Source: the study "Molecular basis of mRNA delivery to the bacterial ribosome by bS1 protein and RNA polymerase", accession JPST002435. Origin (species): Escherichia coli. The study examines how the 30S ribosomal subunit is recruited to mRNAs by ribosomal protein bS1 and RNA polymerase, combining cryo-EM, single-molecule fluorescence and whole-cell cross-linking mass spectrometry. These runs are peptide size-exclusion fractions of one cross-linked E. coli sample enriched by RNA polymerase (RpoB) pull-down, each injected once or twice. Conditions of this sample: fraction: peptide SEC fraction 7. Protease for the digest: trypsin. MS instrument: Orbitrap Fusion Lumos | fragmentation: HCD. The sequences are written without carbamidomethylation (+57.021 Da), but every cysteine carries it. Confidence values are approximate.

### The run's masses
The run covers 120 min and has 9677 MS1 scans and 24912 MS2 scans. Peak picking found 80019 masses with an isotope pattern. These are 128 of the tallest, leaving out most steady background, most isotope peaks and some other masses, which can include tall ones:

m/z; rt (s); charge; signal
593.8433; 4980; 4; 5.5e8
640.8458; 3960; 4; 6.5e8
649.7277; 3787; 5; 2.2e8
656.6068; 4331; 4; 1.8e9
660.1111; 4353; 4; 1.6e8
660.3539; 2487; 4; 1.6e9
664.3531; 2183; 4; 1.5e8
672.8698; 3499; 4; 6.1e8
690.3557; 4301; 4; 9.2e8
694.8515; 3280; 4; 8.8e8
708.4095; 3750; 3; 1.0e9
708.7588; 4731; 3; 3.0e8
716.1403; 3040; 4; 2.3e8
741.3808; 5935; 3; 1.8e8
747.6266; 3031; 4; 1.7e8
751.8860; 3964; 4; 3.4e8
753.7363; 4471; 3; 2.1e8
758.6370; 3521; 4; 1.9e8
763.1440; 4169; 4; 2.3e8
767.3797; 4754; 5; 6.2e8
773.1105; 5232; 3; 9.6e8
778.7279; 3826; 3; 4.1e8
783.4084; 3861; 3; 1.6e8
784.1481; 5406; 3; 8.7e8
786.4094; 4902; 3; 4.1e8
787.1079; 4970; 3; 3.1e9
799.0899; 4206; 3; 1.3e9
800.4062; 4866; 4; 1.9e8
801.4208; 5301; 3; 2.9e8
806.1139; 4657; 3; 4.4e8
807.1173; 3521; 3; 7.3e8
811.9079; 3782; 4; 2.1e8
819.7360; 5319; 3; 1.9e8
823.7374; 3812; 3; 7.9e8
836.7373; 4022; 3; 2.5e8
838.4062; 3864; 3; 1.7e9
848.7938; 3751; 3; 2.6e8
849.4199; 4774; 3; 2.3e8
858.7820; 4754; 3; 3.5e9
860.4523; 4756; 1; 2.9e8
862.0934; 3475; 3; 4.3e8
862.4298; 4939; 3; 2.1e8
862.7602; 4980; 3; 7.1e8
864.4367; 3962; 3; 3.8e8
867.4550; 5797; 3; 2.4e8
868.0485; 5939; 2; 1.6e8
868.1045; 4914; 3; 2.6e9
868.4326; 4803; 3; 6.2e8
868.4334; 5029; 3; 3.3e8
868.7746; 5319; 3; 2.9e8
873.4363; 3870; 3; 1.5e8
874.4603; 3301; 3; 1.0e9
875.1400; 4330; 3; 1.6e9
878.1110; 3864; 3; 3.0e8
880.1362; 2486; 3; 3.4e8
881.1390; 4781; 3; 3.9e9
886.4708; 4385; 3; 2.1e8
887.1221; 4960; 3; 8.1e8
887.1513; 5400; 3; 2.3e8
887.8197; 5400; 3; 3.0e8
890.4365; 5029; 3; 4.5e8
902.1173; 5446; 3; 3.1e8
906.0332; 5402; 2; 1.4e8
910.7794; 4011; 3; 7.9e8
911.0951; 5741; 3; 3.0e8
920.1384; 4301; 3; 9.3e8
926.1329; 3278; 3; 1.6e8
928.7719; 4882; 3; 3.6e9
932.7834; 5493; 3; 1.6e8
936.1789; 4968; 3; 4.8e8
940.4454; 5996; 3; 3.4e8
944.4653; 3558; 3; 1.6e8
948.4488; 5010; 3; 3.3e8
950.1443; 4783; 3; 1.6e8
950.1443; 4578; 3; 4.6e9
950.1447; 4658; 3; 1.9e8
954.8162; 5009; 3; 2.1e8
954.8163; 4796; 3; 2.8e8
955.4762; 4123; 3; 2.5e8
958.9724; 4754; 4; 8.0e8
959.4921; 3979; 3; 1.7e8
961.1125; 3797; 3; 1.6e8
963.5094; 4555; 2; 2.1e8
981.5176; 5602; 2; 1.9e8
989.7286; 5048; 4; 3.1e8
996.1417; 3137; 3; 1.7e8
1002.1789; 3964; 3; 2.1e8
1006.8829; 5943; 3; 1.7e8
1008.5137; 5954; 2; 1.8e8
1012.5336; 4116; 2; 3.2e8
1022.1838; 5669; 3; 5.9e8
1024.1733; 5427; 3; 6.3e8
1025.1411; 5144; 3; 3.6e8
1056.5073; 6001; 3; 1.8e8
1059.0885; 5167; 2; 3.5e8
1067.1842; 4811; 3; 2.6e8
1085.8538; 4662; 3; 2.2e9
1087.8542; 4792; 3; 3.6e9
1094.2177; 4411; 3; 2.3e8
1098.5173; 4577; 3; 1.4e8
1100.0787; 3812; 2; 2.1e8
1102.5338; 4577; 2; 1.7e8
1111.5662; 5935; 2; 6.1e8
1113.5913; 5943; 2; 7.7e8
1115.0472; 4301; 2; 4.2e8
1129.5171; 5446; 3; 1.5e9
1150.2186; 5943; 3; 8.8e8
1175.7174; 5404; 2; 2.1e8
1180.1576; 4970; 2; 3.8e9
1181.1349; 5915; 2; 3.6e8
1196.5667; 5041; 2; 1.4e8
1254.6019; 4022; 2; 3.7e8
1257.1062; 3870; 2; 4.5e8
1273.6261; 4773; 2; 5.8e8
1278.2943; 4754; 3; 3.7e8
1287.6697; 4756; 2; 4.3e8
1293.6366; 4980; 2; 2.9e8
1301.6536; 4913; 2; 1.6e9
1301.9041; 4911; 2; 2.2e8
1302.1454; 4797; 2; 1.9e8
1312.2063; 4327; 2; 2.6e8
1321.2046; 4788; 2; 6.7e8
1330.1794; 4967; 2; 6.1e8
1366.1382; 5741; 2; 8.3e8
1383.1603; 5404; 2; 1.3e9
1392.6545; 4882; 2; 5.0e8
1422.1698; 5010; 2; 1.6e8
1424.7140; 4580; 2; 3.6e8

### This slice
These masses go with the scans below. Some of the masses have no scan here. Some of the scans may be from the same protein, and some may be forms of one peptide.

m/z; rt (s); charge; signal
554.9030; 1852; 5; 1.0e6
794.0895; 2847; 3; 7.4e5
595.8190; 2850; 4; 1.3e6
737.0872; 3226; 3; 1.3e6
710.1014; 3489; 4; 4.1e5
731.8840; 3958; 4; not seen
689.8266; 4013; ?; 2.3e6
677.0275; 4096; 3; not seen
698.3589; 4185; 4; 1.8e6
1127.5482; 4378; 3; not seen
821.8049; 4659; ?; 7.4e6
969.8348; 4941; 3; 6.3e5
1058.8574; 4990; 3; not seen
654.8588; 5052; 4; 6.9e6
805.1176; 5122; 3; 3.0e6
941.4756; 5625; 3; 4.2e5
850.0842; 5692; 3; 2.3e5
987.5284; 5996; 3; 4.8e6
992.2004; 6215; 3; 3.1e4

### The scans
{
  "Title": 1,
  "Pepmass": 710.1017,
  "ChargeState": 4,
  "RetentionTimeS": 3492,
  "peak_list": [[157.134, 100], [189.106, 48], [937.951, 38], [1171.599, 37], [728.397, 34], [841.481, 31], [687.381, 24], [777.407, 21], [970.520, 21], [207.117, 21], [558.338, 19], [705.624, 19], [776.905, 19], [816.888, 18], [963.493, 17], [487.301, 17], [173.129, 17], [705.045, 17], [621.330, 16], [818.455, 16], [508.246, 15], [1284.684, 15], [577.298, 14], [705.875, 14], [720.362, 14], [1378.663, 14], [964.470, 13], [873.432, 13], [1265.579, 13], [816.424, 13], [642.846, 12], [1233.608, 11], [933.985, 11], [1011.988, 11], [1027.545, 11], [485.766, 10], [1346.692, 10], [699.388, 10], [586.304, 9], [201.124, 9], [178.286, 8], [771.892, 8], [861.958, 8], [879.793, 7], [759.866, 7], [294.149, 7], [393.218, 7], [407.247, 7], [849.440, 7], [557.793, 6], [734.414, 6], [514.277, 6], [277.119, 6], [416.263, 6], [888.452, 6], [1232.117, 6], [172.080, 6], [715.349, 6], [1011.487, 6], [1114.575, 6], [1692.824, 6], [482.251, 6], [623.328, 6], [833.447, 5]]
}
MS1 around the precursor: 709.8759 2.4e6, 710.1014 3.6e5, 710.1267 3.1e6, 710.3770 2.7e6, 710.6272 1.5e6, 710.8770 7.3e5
Peak identities:
416.263	y3
487.301	y4
558.338	y5
687.381	y6
816.424	y7
963.493	y8
482.251	y8(2+)
759.866	b13(2+)
816.888	b14(2+)
873.432	b15(2+)
937.951	b16(2+)
1011.487	b17(2+)
1011.988	b17(2+) isotope
Rank 1: IHELEGLMMQHAQNLEFEEAAQIR
Reliability: good

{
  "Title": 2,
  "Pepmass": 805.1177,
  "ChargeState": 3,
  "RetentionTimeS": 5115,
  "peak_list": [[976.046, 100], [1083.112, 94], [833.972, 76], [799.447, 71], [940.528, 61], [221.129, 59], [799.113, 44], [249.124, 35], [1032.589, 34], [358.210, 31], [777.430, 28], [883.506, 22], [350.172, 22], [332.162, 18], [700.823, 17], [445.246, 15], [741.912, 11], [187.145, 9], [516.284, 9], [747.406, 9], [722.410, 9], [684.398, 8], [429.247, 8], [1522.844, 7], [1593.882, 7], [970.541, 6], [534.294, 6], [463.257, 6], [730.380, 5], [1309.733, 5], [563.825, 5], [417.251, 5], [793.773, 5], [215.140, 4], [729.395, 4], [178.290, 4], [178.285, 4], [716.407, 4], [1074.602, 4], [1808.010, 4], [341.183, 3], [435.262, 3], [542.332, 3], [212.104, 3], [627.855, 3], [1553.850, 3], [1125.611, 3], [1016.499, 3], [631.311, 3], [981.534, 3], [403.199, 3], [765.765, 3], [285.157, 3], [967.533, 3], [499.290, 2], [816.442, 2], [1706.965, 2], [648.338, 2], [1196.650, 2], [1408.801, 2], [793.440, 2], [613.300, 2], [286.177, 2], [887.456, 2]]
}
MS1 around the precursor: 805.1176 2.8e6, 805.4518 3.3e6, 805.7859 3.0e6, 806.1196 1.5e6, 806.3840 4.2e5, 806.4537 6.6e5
Peak identities:
358.210	y3
429.247	y4
542.332	y5
970.541	y9
563.825	y10(2+)
627.855	y11(2+)
684.398	y12(2+)
741.912	y13(2+)
1553.850	y14
777.430	y14(2+)
833.972	y15(2+)
883.506	y16(2+)
940.528	y17(2+)
976.046	y18(2+)
1032.589	y19(2+)
1083.112	y20(2+)
249.124	b2
350.172	b3
463.257	b4
534.294	b5
648.338	b6
747.406	b7
722.410	b13(2+)
341.183	y3-NH3
967.533	y18-NH3(2+)
1074.602	y20-NH3(2+)
332.162	b3-H2O
445.246	b4-H2O
516.284	b5-H2O
631.311	b6-NH3
729.395	b7-H2O
730.380	b7-NH3
1522.844	b14-H2O
1125.611	b21-NH3(2+)
221.129	a2
435.262	a4
799.113	prec-H2O(3+)
799.447	prec-NH3(3+)
187.145	internal TI-CO
212.104	internal PN
215.140	internal TI
285.157	internal ANV
286.177	internal TIA
Rank 1: TFTIANVIADLQRPTMVLAPNK
Reliability: firm

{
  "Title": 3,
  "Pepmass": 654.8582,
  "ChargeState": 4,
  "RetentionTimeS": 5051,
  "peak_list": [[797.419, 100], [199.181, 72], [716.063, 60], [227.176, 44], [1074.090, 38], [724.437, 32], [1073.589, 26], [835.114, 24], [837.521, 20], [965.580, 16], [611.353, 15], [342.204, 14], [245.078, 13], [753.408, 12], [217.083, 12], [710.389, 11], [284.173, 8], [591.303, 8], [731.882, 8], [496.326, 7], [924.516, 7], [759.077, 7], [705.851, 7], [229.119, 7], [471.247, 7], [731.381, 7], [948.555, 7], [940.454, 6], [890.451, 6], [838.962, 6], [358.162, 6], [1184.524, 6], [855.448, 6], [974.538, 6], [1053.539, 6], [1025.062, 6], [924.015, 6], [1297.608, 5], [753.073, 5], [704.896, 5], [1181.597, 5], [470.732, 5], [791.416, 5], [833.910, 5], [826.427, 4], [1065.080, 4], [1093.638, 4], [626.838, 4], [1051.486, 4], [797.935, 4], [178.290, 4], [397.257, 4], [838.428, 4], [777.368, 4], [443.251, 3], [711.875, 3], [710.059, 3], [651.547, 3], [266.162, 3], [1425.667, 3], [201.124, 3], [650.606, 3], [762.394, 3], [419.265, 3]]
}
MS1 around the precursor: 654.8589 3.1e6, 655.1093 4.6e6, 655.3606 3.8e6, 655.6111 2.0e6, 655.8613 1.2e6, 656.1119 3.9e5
Peak identities:
284.173	y2
397.257	y3
496.326	y4
611.353	y5
724.437	y6
837.521	y7
419.265	y7(2+)
965.580	y8
1093.638	y9
838.962	y14(2+)
924.015	y16(2+)
974.538	y17(2+)
1025.062	y18(2+)
1073.589	y19(2+)
716.063	y19(3+)
759.077	y20(3+)
797.419	y21(3+)
835.114	y22(3+)
227.176	b2
342.204	b3
471.247	b4
705.851	b13(2+)
762.394	b14(2+)
826.427	b15(2+)
890.451	b16(2+)
266.162	y2-H2O
948.555	y8-NH3
1065.080	y19-NH3(2+)
199.181	a2
443.251	a4
650.606	prec-NH3(4+)
201.124	internal LD-CO
217.083	internal DE-CO
229.119	internal LD
245.078	internal DE
358.162	internal LDE
924.516	y16(2+) isotope
1074.090	y19(2+) isotope
Rank 1: ILDEPTTGLHFADIQQLLDVLHK
Reliability: firm

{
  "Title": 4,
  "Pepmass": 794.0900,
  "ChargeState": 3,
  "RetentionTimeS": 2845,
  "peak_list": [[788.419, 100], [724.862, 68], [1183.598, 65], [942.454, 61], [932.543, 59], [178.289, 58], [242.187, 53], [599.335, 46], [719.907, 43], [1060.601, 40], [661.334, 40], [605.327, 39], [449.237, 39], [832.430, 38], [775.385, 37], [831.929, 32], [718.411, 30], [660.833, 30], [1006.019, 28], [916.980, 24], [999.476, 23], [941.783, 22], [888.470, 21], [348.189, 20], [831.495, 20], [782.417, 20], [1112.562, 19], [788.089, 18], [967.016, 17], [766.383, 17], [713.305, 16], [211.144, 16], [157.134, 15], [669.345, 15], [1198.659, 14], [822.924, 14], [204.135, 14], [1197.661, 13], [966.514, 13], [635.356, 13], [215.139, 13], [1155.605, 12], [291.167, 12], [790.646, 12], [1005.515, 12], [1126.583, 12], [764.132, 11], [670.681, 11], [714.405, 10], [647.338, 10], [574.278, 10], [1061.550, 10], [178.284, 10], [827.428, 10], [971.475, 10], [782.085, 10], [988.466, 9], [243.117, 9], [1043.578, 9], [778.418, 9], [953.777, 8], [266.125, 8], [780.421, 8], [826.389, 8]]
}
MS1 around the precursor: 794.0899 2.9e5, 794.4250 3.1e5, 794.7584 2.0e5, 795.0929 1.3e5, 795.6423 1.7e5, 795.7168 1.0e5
Peak identities:
204.135	y2
291.167	y3
348.189	y4
449.237	y5
605.327	y7
718.411	y8
831.495	y9
932.543	y10
1060.601	y11
1197.661	y12
599.335	y12(2+)
719.907	y15(2+)
827.428	b7
942.454	b8
999.476	b9
1112.562	b10
1183.598	b11
660.833	b12(2+)
724.862	b13(2+)
775.385	b14(2+)
831.929	b15(2+)
888.470	b16(2+)
916.980	b17(2+)
966.514	b18(2+)
1043.578	y11-NH3
766.383	b14-H2O(2+)
822.924	b15-H2O(2+)
1155.605	a11
788.089	prec-H2O(3+)
788.419	prec-NH3(3+)
215.139	internal TL
266.125	internal HQ
661.334	b12(2+) isotope
832.430	b15(2+) isotope
967.016	b18(2+) isotope
1198.659	y12 isotope
Rank 1: RLEEGLEDGLAHQTLLGVTGSGK
Reliability: firm

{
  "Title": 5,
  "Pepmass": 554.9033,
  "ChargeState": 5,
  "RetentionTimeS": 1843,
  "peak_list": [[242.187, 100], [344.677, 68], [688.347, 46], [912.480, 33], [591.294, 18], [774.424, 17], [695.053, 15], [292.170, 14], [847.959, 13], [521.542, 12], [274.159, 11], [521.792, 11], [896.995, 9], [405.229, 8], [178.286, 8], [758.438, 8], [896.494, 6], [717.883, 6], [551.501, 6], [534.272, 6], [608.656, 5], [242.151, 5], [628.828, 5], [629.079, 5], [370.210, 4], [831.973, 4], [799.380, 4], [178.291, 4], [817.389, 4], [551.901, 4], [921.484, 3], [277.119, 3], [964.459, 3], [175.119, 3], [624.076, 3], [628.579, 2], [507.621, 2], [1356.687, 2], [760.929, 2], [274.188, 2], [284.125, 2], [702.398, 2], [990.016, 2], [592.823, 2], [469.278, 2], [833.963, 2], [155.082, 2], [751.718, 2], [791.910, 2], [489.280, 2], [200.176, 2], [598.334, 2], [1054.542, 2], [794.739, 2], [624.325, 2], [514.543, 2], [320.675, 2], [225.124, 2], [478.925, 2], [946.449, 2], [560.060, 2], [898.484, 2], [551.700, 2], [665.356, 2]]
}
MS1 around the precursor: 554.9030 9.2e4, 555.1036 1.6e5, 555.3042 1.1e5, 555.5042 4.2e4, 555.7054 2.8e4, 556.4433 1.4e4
Peak identities: none
Rank 1: unidentified

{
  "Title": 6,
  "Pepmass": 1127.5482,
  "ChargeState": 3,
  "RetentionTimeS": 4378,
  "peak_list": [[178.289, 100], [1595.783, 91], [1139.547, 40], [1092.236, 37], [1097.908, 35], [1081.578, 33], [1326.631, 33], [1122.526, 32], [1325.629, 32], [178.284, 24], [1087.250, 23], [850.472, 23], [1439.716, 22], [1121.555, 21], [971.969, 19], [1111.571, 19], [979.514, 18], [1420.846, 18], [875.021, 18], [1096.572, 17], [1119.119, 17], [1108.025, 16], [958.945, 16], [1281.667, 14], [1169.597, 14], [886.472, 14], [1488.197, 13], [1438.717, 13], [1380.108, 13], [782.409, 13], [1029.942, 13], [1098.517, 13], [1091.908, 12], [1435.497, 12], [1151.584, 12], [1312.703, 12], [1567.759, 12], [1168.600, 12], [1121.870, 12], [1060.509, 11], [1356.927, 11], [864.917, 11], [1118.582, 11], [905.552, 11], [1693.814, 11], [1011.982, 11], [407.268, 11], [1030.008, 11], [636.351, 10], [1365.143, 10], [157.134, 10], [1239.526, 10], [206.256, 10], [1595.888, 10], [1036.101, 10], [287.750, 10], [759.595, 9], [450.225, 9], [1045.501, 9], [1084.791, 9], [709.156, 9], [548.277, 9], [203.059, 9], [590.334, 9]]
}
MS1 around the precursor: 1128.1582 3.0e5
Peak identities:
407.268	y3
850.472	y8
979.514	y9
1139.547	y10
1325.629	y11
1438.717	y12
1567.759	y13
1168.600	b11
971.969	b18(2+)
1121.555	b20(2+)
1122.526	y10-NH3
1098.517	y19-NH3(2+)
1151.584	b11-NH3
1121.870	prec-NH3(3+)
1169.597	b11 isotope
1326.631	y11 isotope
1439.716	y12 isotope
Rank 1: NLGLNKDDALNFGGQQQELWCEGGEVTFIK
Reliability: good

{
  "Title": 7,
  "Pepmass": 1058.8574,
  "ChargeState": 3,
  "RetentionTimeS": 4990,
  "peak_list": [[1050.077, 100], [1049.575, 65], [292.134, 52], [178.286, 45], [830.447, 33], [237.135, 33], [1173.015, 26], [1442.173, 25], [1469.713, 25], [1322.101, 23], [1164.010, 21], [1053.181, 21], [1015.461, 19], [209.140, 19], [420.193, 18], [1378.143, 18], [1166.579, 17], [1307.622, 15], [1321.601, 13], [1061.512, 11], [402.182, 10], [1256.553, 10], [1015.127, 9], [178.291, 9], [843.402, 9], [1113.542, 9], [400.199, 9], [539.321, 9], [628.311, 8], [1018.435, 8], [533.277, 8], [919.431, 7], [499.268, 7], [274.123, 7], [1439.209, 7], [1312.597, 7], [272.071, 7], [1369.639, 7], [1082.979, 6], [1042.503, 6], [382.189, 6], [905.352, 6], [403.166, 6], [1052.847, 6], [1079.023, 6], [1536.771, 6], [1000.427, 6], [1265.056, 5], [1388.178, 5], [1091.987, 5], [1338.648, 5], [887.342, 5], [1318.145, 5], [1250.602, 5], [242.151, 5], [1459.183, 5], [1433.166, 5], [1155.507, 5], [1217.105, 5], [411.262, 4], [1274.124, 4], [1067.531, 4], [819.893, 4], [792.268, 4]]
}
Peak identities:
1042.503	y8
1113.542	y9
1250.602	y10
1307.622	y11
819.893	y14(2+)
1061.512	y19(2+)
1166.579	y21(2+)
1217.105	y22(2+)
1274.124	y23(2+)
1338.648	y24(2+)
1388.178	y25(2+)
1469.713	y26(2+)
237.135	b2
400.199	b3
499.268	b4
628.311	b5
843.402	b7
1536.771	b14
382.189	b3-H2O
209.140	a2
1052.847	prec-H2O(3+)
1053.181	prec-NH3(3+)
Rank 1: HVYVENTPLPAISDMSIGHAMEFFNNLK
Reliability: good

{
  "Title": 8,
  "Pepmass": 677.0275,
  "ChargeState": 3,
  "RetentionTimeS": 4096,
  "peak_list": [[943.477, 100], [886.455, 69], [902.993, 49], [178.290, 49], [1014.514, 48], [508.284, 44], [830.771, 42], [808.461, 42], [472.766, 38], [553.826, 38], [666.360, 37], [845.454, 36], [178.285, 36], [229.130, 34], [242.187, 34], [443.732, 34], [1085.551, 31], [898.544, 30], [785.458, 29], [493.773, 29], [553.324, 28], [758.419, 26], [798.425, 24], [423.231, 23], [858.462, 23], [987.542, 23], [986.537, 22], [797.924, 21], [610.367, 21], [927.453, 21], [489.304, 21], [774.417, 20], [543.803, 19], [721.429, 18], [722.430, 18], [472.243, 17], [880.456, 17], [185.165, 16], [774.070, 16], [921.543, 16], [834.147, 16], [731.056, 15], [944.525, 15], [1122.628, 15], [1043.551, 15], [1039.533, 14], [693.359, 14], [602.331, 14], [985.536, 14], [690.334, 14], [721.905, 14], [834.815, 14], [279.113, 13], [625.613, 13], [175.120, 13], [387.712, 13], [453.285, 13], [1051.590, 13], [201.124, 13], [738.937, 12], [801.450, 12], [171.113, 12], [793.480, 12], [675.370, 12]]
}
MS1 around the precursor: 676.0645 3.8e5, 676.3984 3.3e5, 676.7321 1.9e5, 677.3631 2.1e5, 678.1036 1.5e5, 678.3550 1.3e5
Peak identities:
690.334	y6
886.455	y8
443.732	y8(2+)
943.477	y9
472.243	y9(2+)
1014.514	y10
1085.551	y11
774.417	b9
845.454	b10
944.525	b11
Rank 1: FGVSAAAAVAVAAGPVEAAE(me)EK
Reliability: speculative
Other candidates: FGVSAAAAVAVAAGPVE(me)AAEEK [speculative]; FGVSAAAAVAVAAGPVEAAEE(me)K [speculative]
Same sequence; the site is what is uncertain.

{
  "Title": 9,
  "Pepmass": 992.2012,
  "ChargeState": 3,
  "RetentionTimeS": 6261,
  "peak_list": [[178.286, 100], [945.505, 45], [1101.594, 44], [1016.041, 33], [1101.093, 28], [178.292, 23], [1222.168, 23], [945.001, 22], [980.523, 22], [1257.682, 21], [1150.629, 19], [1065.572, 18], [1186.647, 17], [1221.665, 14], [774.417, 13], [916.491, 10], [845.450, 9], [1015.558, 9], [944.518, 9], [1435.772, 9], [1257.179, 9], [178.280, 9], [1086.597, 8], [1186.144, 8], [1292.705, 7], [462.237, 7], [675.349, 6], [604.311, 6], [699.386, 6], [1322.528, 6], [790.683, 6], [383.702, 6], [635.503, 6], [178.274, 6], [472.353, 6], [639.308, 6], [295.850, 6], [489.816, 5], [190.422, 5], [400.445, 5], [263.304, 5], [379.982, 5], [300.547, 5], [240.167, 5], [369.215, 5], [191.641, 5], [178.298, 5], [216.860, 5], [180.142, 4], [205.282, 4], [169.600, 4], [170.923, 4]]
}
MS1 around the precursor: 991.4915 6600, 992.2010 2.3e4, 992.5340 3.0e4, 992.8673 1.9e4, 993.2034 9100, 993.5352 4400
Peak identities:
472.353	y4
1435.772	y12
916.491	y16(2+)
945.001	y17(2+)
980.523	y18(2+)
1016.041	y19(2+)
1065.572	y20(2+)
1101.093	y21(2+)
1150.629	y22(2+)
1186.144	y23(2+)
1221.665	y24(2+)
1257.179	y25(2+)
1292.705	y26(2+)
462.237	b5
604.311	b7
675.349	b8
774.417	b9
845.450	b10
944.518	b11
1015.558	b12
1086.597	b13
945.505	y17(2+) isotope
1101.594	y21(2+) isotope
1186.647	y23(2+) isotope
1222.168	y24(2+) isotope
1257.682	y25(2+) isotope
Rank 1: FGVSAAAAVAVAAGPVEAAEE(me)KTEFDVILK
Reliability: speculative
Other candidates: FGVSAAAAVAVAAGPVEAAEEKTE(me)FDVILK [speculative]; FGVSAAAAVAVAAGPVEAAE(me)EKTEFDVILK [speculative]; FGVSAAAAVAVAAGPVEAAEEKTEFD(me)VILK [speculative]
Same sequence; the site is what is uncertain.

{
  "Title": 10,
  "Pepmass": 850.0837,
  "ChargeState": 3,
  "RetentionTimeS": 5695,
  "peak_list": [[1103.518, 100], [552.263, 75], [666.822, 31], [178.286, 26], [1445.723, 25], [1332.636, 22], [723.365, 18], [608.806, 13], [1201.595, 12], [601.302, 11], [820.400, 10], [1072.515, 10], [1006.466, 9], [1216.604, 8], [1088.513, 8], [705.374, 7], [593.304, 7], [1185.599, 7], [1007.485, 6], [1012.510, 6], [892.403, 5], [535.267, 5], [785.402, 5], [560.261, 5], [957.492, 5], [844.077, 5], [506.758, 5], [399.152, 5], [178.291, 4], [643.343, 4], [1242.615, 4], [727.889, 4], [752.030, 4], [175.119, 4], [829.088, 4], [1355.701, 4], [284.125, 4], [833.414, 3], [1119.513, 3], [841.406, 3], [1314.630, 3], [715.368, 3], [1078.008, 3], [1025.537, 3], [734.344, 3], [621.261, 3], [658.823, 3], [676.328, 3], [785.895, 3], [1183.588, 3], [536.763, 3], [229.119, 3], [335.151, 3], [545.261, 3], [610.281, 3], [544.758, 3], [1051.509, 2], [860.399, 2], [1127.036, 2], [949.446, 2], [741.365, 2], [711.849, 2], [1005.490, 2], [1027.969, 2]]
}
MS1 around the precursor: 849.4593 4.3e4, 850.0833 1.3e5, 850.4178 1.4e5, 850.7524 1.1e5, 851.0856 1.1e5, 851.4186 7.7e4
Peak identities:
175.119	y1
335.151	y2
535.267	y4
705.374	y6
820.400	y7
949.446	y8
1006.466	y9
1103.518	y10
552.263	y10(2+)
1216.604	y11
608.806	y11(2+)
860.399	b7
1088.513	b9
544.758	b9(2+)
1201.595	b10
601.302	b10(2+)
1332.636	b11
666.822	b11(2+)
1445.723	b12
723.365	b12(2+)
1007.485	b18(2+)
1183.588	b10-H2O
1314.630	b11-H2O
844.077	prec-H2O(3+)
229.119	internal LD
284.125	internal PGE
399.152	internal PGED
545.261	b9(2+) isotope
Rank 1: ESFHLM(ox)VLDLMLPGEDGLSICR
Reliability: firm

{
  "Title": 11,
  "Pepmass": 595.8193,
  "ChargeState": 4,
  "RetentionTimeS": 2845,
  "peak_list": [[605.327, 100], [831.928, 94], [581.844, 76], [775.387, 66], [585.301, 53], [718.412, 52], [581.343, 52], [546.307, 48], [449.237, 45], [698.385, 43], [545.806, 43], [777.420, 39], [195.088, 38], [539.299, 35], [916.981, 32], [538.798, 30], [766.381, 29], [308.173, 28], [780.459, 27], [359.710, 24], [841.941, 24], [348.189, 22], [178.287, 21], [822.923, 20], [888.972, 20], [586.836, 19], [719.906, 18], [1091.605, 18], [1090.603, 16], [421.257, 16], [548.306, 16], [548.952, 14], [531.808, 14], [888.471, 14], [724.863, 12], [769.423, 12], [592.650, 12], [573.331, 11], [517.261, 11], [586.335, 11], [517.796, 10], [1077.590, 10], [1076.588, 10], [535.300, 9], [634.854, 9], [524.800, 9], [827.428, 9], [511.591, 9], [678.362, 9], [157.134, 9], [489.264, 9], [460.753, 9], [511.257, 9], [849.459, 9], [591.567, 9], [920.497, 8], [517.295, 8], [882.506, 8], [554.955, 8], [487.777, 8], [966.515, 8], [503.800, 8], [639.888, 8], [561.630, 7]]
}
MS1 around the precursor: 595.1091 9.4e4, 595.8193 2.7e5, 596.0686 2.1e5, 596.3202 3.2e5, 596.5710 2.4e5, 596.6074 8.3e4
The same neutral mass as scan 4, at another charge and at about the same time. Recurring here: scan 4's b16(2+), b17(2+), b18(2+), y4, y5, y7, y8 and y15(2+).
Peak identities:
348.189	y4
449.237	y5
548.306	y6
605.327	y7
718.412	y8
359.710	y8(2+)
634.854	y13(2+)
719.906	y15(2+)
777.420	y16(2+)
841.941	y17(2+)
561.630	y17(3+)
585.301	b5
698.385	b6
827.428	b7
724.863	b13(2+)
775.387	b14(2+)
517.261	b14(3+)
831.928	b15(2+)
554.955	b15(3+)
888.471	b16(2+)
592.650	b16(3+)
916.981	b17(2+)
966.515	b18(2+)
678.362	b19(3+)
511.257	b4-NH3
766.381	b14-H2O(2+)
822.923	b15-H2O(2+)
591.567	prec-NH3(4+)
888.972	b16(2+) isotope
Rank 1: RLEEGLEDGLAHQTLLGVTGSGK
Reliability: firm

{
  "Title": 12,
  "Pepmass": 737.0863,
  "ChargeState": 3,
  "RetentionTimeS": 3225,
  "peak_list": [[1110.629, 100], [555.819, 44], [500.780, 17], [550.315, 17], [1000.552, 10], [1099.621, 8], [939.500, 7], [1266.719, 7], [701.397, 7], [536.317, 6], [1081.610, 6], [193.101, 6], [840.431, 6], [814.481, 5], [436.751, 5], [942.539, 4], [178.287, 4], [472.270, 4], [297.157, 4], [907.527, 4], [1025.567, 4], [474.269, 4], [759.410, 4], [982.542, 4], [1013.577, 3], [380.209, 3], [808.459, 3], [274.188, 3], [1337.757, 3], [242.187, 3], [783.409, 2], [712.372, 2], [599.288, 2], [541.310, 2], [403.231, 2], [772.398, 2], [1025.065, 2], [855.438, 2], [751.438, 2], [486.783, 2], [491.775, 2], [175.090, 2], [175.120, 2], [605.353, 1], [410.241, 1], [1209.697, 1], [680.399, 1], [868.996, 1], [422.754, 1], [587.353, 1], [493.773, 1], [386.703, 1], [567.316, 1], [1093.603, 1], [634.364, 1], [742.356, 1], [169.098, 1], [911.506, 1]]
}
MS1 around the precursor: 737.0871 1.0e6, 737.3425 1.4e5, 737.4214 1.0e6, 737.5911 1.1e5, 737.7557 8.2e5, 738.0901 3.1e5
Peak identities:
175.120	y1
911.506	y7
1081.610	y9
541.310	y9(2+)
1209.697	y10
605.353	y10(2+)
1000.552	b10
982.542	b10-H2O
Rank 1: AFAVAIEQAVQAVQRQVPQR
Reliability: tentative

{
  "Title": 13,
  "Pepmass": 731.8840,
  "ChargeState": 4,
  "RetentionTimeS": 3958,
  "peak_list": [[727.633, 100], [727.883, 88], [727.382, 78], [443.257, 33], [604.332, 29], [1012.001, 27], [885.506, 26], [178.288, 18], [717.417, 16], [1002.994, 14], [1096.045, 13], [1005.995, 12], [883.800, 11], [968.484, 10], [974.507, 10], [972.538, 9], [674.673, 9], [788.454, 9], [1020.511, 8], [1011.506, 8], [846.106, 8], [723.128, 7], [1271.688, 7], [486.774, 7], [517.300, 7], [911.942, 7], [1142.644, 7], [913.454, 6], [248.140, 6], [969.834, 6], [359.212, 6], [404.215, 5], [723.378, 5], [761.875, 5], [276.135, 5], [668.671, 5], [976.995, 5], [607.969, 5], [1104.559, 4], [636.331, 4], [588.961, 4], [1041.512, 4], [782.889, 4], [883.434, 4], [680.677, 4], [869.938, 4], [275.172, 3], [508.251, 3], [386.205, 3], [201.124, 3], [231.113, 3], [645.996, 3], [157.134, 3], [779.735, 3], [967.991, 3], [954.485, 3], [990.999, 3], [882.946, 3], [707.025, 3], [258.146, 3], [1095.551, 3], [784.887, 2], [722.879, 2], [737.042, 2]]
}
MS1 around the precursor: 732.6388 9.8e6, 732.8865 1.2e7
Peak identities:
275.172	y2
404.215	y3
517.300	y4
604.332	y5
717.417	y6
359.212	y6(2+)
788.454	y7
885.506	y8
443.257	y8(2+)
972.538	y9
486.774	y9(2+)
1142.644	y11
1271.688	y12
974.507	y18(2+)
846.106	y23(3+)
883.800	y24(3+)
276.135	b2
976.995	b17(2+)
1020.511	b18(2+)
680.677	b18(3+)
1104.559	b20(2+)
258.146	y2-NH3
386.205	y3-H2O
761.875	b13-H2O(2+)
882.946	b15-H2O(2+)
883.434	b15-NH3(2+)
911.942	b16-NH3(2+)
967.991	b17-H2O(2+)
968.484	b17-NH3(2+)
1011.506	b18-H2O(2+)
1012.001	b18-NH3(2+)
1095.551	b20-H2O(2+)
1096.045	b20-NH3(2+)
248.140	a2
727.382	prec-H2O(4+)
727.633	prec-NH3(4+)
201.124	internal LS
727.883	prec-NH3(4+) isotope
Rank 1: QFLSLMEKPDVDHIEGLSPAISIEQK
Reliability: firm

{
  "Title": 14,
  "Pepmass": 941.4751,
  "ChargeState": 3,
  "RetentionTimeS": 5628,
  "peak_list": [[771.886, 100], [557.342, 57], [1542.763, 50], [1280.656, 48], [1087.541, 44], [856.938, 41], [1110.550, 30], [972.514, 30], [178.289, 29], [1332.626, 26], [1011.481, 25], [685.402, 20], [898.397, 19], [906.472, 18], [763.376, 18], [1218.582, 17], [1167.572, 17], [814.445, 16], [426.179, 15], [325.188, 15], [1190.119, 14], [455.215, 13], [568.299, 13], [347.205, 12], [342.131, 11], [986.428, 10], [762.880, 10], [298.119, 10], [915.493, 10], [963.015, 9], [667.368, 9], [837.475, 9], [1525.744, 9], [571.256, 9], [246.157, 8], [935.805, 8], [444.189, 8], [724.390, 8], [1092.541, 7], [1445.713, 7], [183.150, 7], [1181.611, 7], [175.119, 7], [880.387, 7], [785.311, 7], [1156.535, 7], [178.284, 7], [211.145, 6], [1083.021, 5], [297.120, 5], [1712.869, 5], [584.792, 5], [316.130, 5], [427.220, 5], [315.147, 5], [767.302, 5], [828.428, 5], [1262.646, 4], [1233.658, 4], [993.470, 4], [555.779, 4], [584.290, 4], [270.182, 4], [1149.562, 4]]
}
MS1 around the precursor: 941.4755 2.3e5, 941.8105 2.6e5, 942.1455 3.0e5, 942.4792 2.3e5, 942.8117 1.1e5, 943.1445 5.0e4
Peak identities:
175.119	y1
246.157	y2
347.205	y3
557.342	y5
685.402	y6
814.445	y7
915.493	y8
972.514	y9
1087.541	y10
1218.582	y11
1332.626	y12
1445.713	y13
1542.763	y14
771.886	y14(2+)
828.428	y15(2+)
1712.869	y16
856.938	y16(2+)
906.472	y17(2+)
963.015	y18(2+)
1190.119	y22(2+)
316.130	b2
444.189	b3
785.311	b6
898.397	b7
1011.481	b8
1110.550	b9
1167.572	b10
1280.656	b11
1525.744	y14-NH3
762.880	y14-H2O(2+)
763.376	y14-NH3(2+)
1181.611	y22-NH3(2+)
298.119	b2-H2O
426.179	b3-H2O
767.302	b6-H2O
880.387	b7-H2O
993.470	b8-H2O
1092.541	b9-H2O
1149.562	b10-H2O
1262.646	b11-H2O
935.805	prec-NH3(3+)
183.150	internal LP-CO
211.145	internal LP
270.182	internal IVG
315.147	internal WQ
325.188	internal PLN
342.131	internal PDE
455.215	internal PDEI
568.299	internal PDEII
571.256	internal PLNMD
667.368	internal PDEIIV
Rank 1: EWQPDEIIVGLPLNMDGTEQPLTAR
Reliability: firm

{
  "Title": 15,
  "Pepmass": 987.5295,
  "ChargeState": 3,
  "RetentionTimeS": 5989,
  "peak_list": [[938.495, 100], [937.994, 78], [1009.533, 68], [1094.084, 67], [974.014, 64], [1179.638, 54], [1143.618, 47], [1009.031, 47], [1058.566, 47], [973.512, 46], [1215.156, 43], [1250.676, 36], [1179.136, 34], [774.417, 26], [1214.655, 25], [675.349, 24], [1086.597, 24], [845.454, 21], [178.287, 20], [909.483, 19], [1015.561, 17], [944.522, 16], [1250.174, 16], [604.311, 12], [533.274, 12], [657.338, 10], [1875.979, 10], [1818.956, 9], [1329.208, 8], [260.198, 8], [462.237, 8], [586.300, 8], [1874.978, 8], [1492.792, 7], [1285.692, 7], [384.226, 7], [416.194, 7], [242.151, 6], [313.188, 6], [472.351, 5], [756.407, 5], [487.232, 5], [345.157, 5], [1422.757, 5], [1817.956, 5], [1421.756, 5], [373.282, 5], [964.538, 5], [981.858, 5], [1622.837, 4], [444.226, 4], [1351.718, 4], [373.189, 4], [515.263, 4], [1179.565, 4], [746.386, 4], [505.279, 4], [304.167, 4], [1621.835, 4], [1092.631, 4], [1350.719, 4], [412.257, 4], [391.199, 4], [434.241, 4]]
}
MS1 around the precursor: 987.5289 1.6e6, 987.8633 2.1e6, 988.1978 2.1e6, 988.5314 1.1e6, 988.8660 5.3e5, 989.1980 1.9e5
Peak identities:
260.198	y2
373.282	y3
472.351	y4
964.538	y8
1092.631	y9
1350.719	y11
1421.756	y12
1492.792	y13
1621.835	y14
1817.956	y16
909.483	y16(2+)
1874.978	y17
937.994	y17(2+)
973.512	y18(2+)
1009.031	y19(2+)
1058.566	y20(2+)
1094.084	y21(2+)
1179.136	y23(2+)
1214.655	y24(2+)
1250.174	y25(2+)
1285.692	y26(2+)
1329.208	y27(2+)
304.167	b3
391.199	b4
462.237	b5
533.274	b6
604.311	b7
675.349	b8
774.417	b9
845.454	b10
944.522	b11
1015.561	b12
1086.597	b13
1143.618	b14
373.189	b4-H2O
444.226	b5-H2O
515.263	b6-H2O
586.300	b7-H2O
657.338	b8-H2O
756.407	b9-H2O
434.241	a5
505.279	a6
981.858	prec-NH3(3+)
242.151	internal AAV
313.188	internal AAAV
938.495	y17(2+) isotope
974.014	y18(2+) isotope
1009.533	y19(2+) isotope
1179.638	y23(2+) isotope
1215.156	y24(2+) isotope
1250.676	y25(2+) isotope
1351.718	y11 isotope
1422.757	y12 isotope
1622.837	y14 isotope
1818.956	y16 isotope
1875.979	y17 isotope
Rank 1: FGVSAAAAVAVAAGPVEAAEEKTEFDVILK
Reliability: firm

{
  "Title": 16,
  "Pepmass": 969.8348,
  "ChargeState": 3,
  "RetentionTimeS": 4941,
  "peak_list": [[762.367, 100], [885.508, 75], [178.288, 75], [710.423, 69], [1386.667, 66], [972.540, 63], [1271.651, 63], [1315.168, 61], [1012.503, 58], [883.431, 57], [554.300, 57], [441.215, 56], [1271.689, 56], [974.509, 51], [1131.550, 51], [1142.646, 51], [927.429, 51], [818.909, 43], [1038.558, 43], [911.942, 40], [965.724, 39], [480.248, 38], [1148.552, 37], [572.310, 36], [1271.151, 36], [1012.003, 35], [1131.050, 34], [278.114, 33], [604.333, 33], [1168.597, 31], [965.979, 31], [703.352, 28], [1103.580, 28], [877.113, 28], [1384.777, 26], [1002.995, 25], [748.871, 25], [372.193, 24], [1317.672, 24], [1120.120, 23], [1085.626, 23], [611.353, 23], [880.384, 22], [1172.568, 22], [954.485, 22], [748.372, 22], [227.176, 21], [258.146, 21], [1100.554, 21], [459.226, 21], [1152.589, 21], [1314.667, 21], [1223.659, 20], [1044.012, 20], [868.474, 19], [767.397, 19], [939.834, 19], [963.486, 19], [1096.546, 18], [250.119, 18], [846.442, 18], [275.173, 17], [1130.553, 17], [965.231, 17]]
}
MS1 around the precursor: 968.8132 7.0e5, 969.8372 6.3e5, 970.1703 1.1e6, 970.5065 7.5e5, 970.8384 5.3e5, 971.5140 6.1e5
Against scan 13, this peptide measures about 17.02 Da lighter. The peaks in common include that scan's y2, y5, y8, y9, y11, y12 and y18(2+). Moved by the same mass, divided by the ion's charge: scan 13's b18(2+) to 1012.003.
Peak identities:
275.173	y2
604.333	y5
885.508	y8
972.540	y9
1085.626	y10
1142.646	y11
1271.689	y12
1384.777	y13
868.474	y16(2+)
974.509	y18(2+)
1038.558	y19(2+)
1168.597	y21(2+)
372.193	b3
459.226	b4
572.310	b5
703.352	b6
1172.568	b10
1271.651	b11
1386.667	b12
762.367	b13(2+)
818.909	b14(2+)
883.431	b15(2+)
911.942	b16(2+)
1012.003	b18(2+)
1152.589	b21(2+)
258.146	y2-NH3
441.215	b4-H2O
554.300	b5-H2O
1002.995	b18-H2O(2+)
1012.503	b18(2+) isotope
Rank 1: (pyro)-QFLSLMEKPDVDHIEGLSPAISIEQK
Reliability: firm

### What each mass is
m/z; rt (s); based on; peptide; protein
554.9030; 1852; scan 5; unassigned; -
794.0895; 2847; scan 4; RLEEGLEDGLAHQTLLGVTGSGK; uvrB
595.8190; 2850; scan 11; RLEEGLEDGLAHQTLLGVTGSGK; uvrB
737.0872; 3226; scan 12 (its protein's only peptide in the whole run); AFAVAIEQAVQAVQRQVPQR (uncertain); plsX, if the peptide is right (rests on one peptide)
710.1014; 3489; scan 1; IHELEGLMMQHAQNLEFEEAAQIR; uvrB
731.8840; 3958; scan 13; QFLSLMEKPDVDHIEGLSPAISIEQK; uvrA
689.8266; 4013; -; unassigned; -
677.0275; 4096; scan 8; FGVSAAAAVAVAAGPVEAAE(me)EK (only a guess); rplL, if the peptide is right
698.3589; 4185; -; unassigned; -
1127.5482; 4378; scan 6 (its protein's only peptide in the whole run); NLGLNKDDALNFGGQQQELWCEGGEVTFIK; rlmF (rests on one peptide)
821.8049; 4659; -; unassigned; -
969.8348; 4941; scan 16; (pyro)-QFLSLMEKPDVDHIEGLSPAISIEQK; uvrA
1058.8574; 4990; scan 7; HVYVENTPLPAISDMSIGHAMEFFNNLK; uvrA
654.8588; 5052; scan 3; ILDEPTTGLHFADIQQLLDVLHK; uvrA
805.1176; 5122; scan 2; TFTIANVIADLQRPTMVLAPNK; uvrB
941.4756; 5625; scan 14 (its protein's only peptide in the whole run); EWQPDEIIVGLPLNMDGTEQPLTAR; yqgF (rests on one peptide)
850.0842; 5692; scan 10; ESFHLM(ox)VLDLMLPGEDGLSICR; ompR
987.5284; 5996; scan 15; FGVSAAAAVAVAAGPVEAAEEKTEFDVILK; rplL
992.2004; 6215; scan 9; FGVSAAAAVAVAAGPVEAAEE(me)KTEFDVILK (only a guess); rplL, if the peptide is right

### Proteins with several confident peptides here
- Scans 1, 2, 4 and 11: 3 peptides of UvrABC system protein B (uvrB, P0A8F9). These scans cover residues 23-67 and 636-659 of its 673 residues.
- Scans 3, 7, 13 and 16: 3 peptides of UvrABC system protein A (uvrA, Q8X5U9). These scans cover residues 63-88, 420-447 and 855-877 of its 940 residues.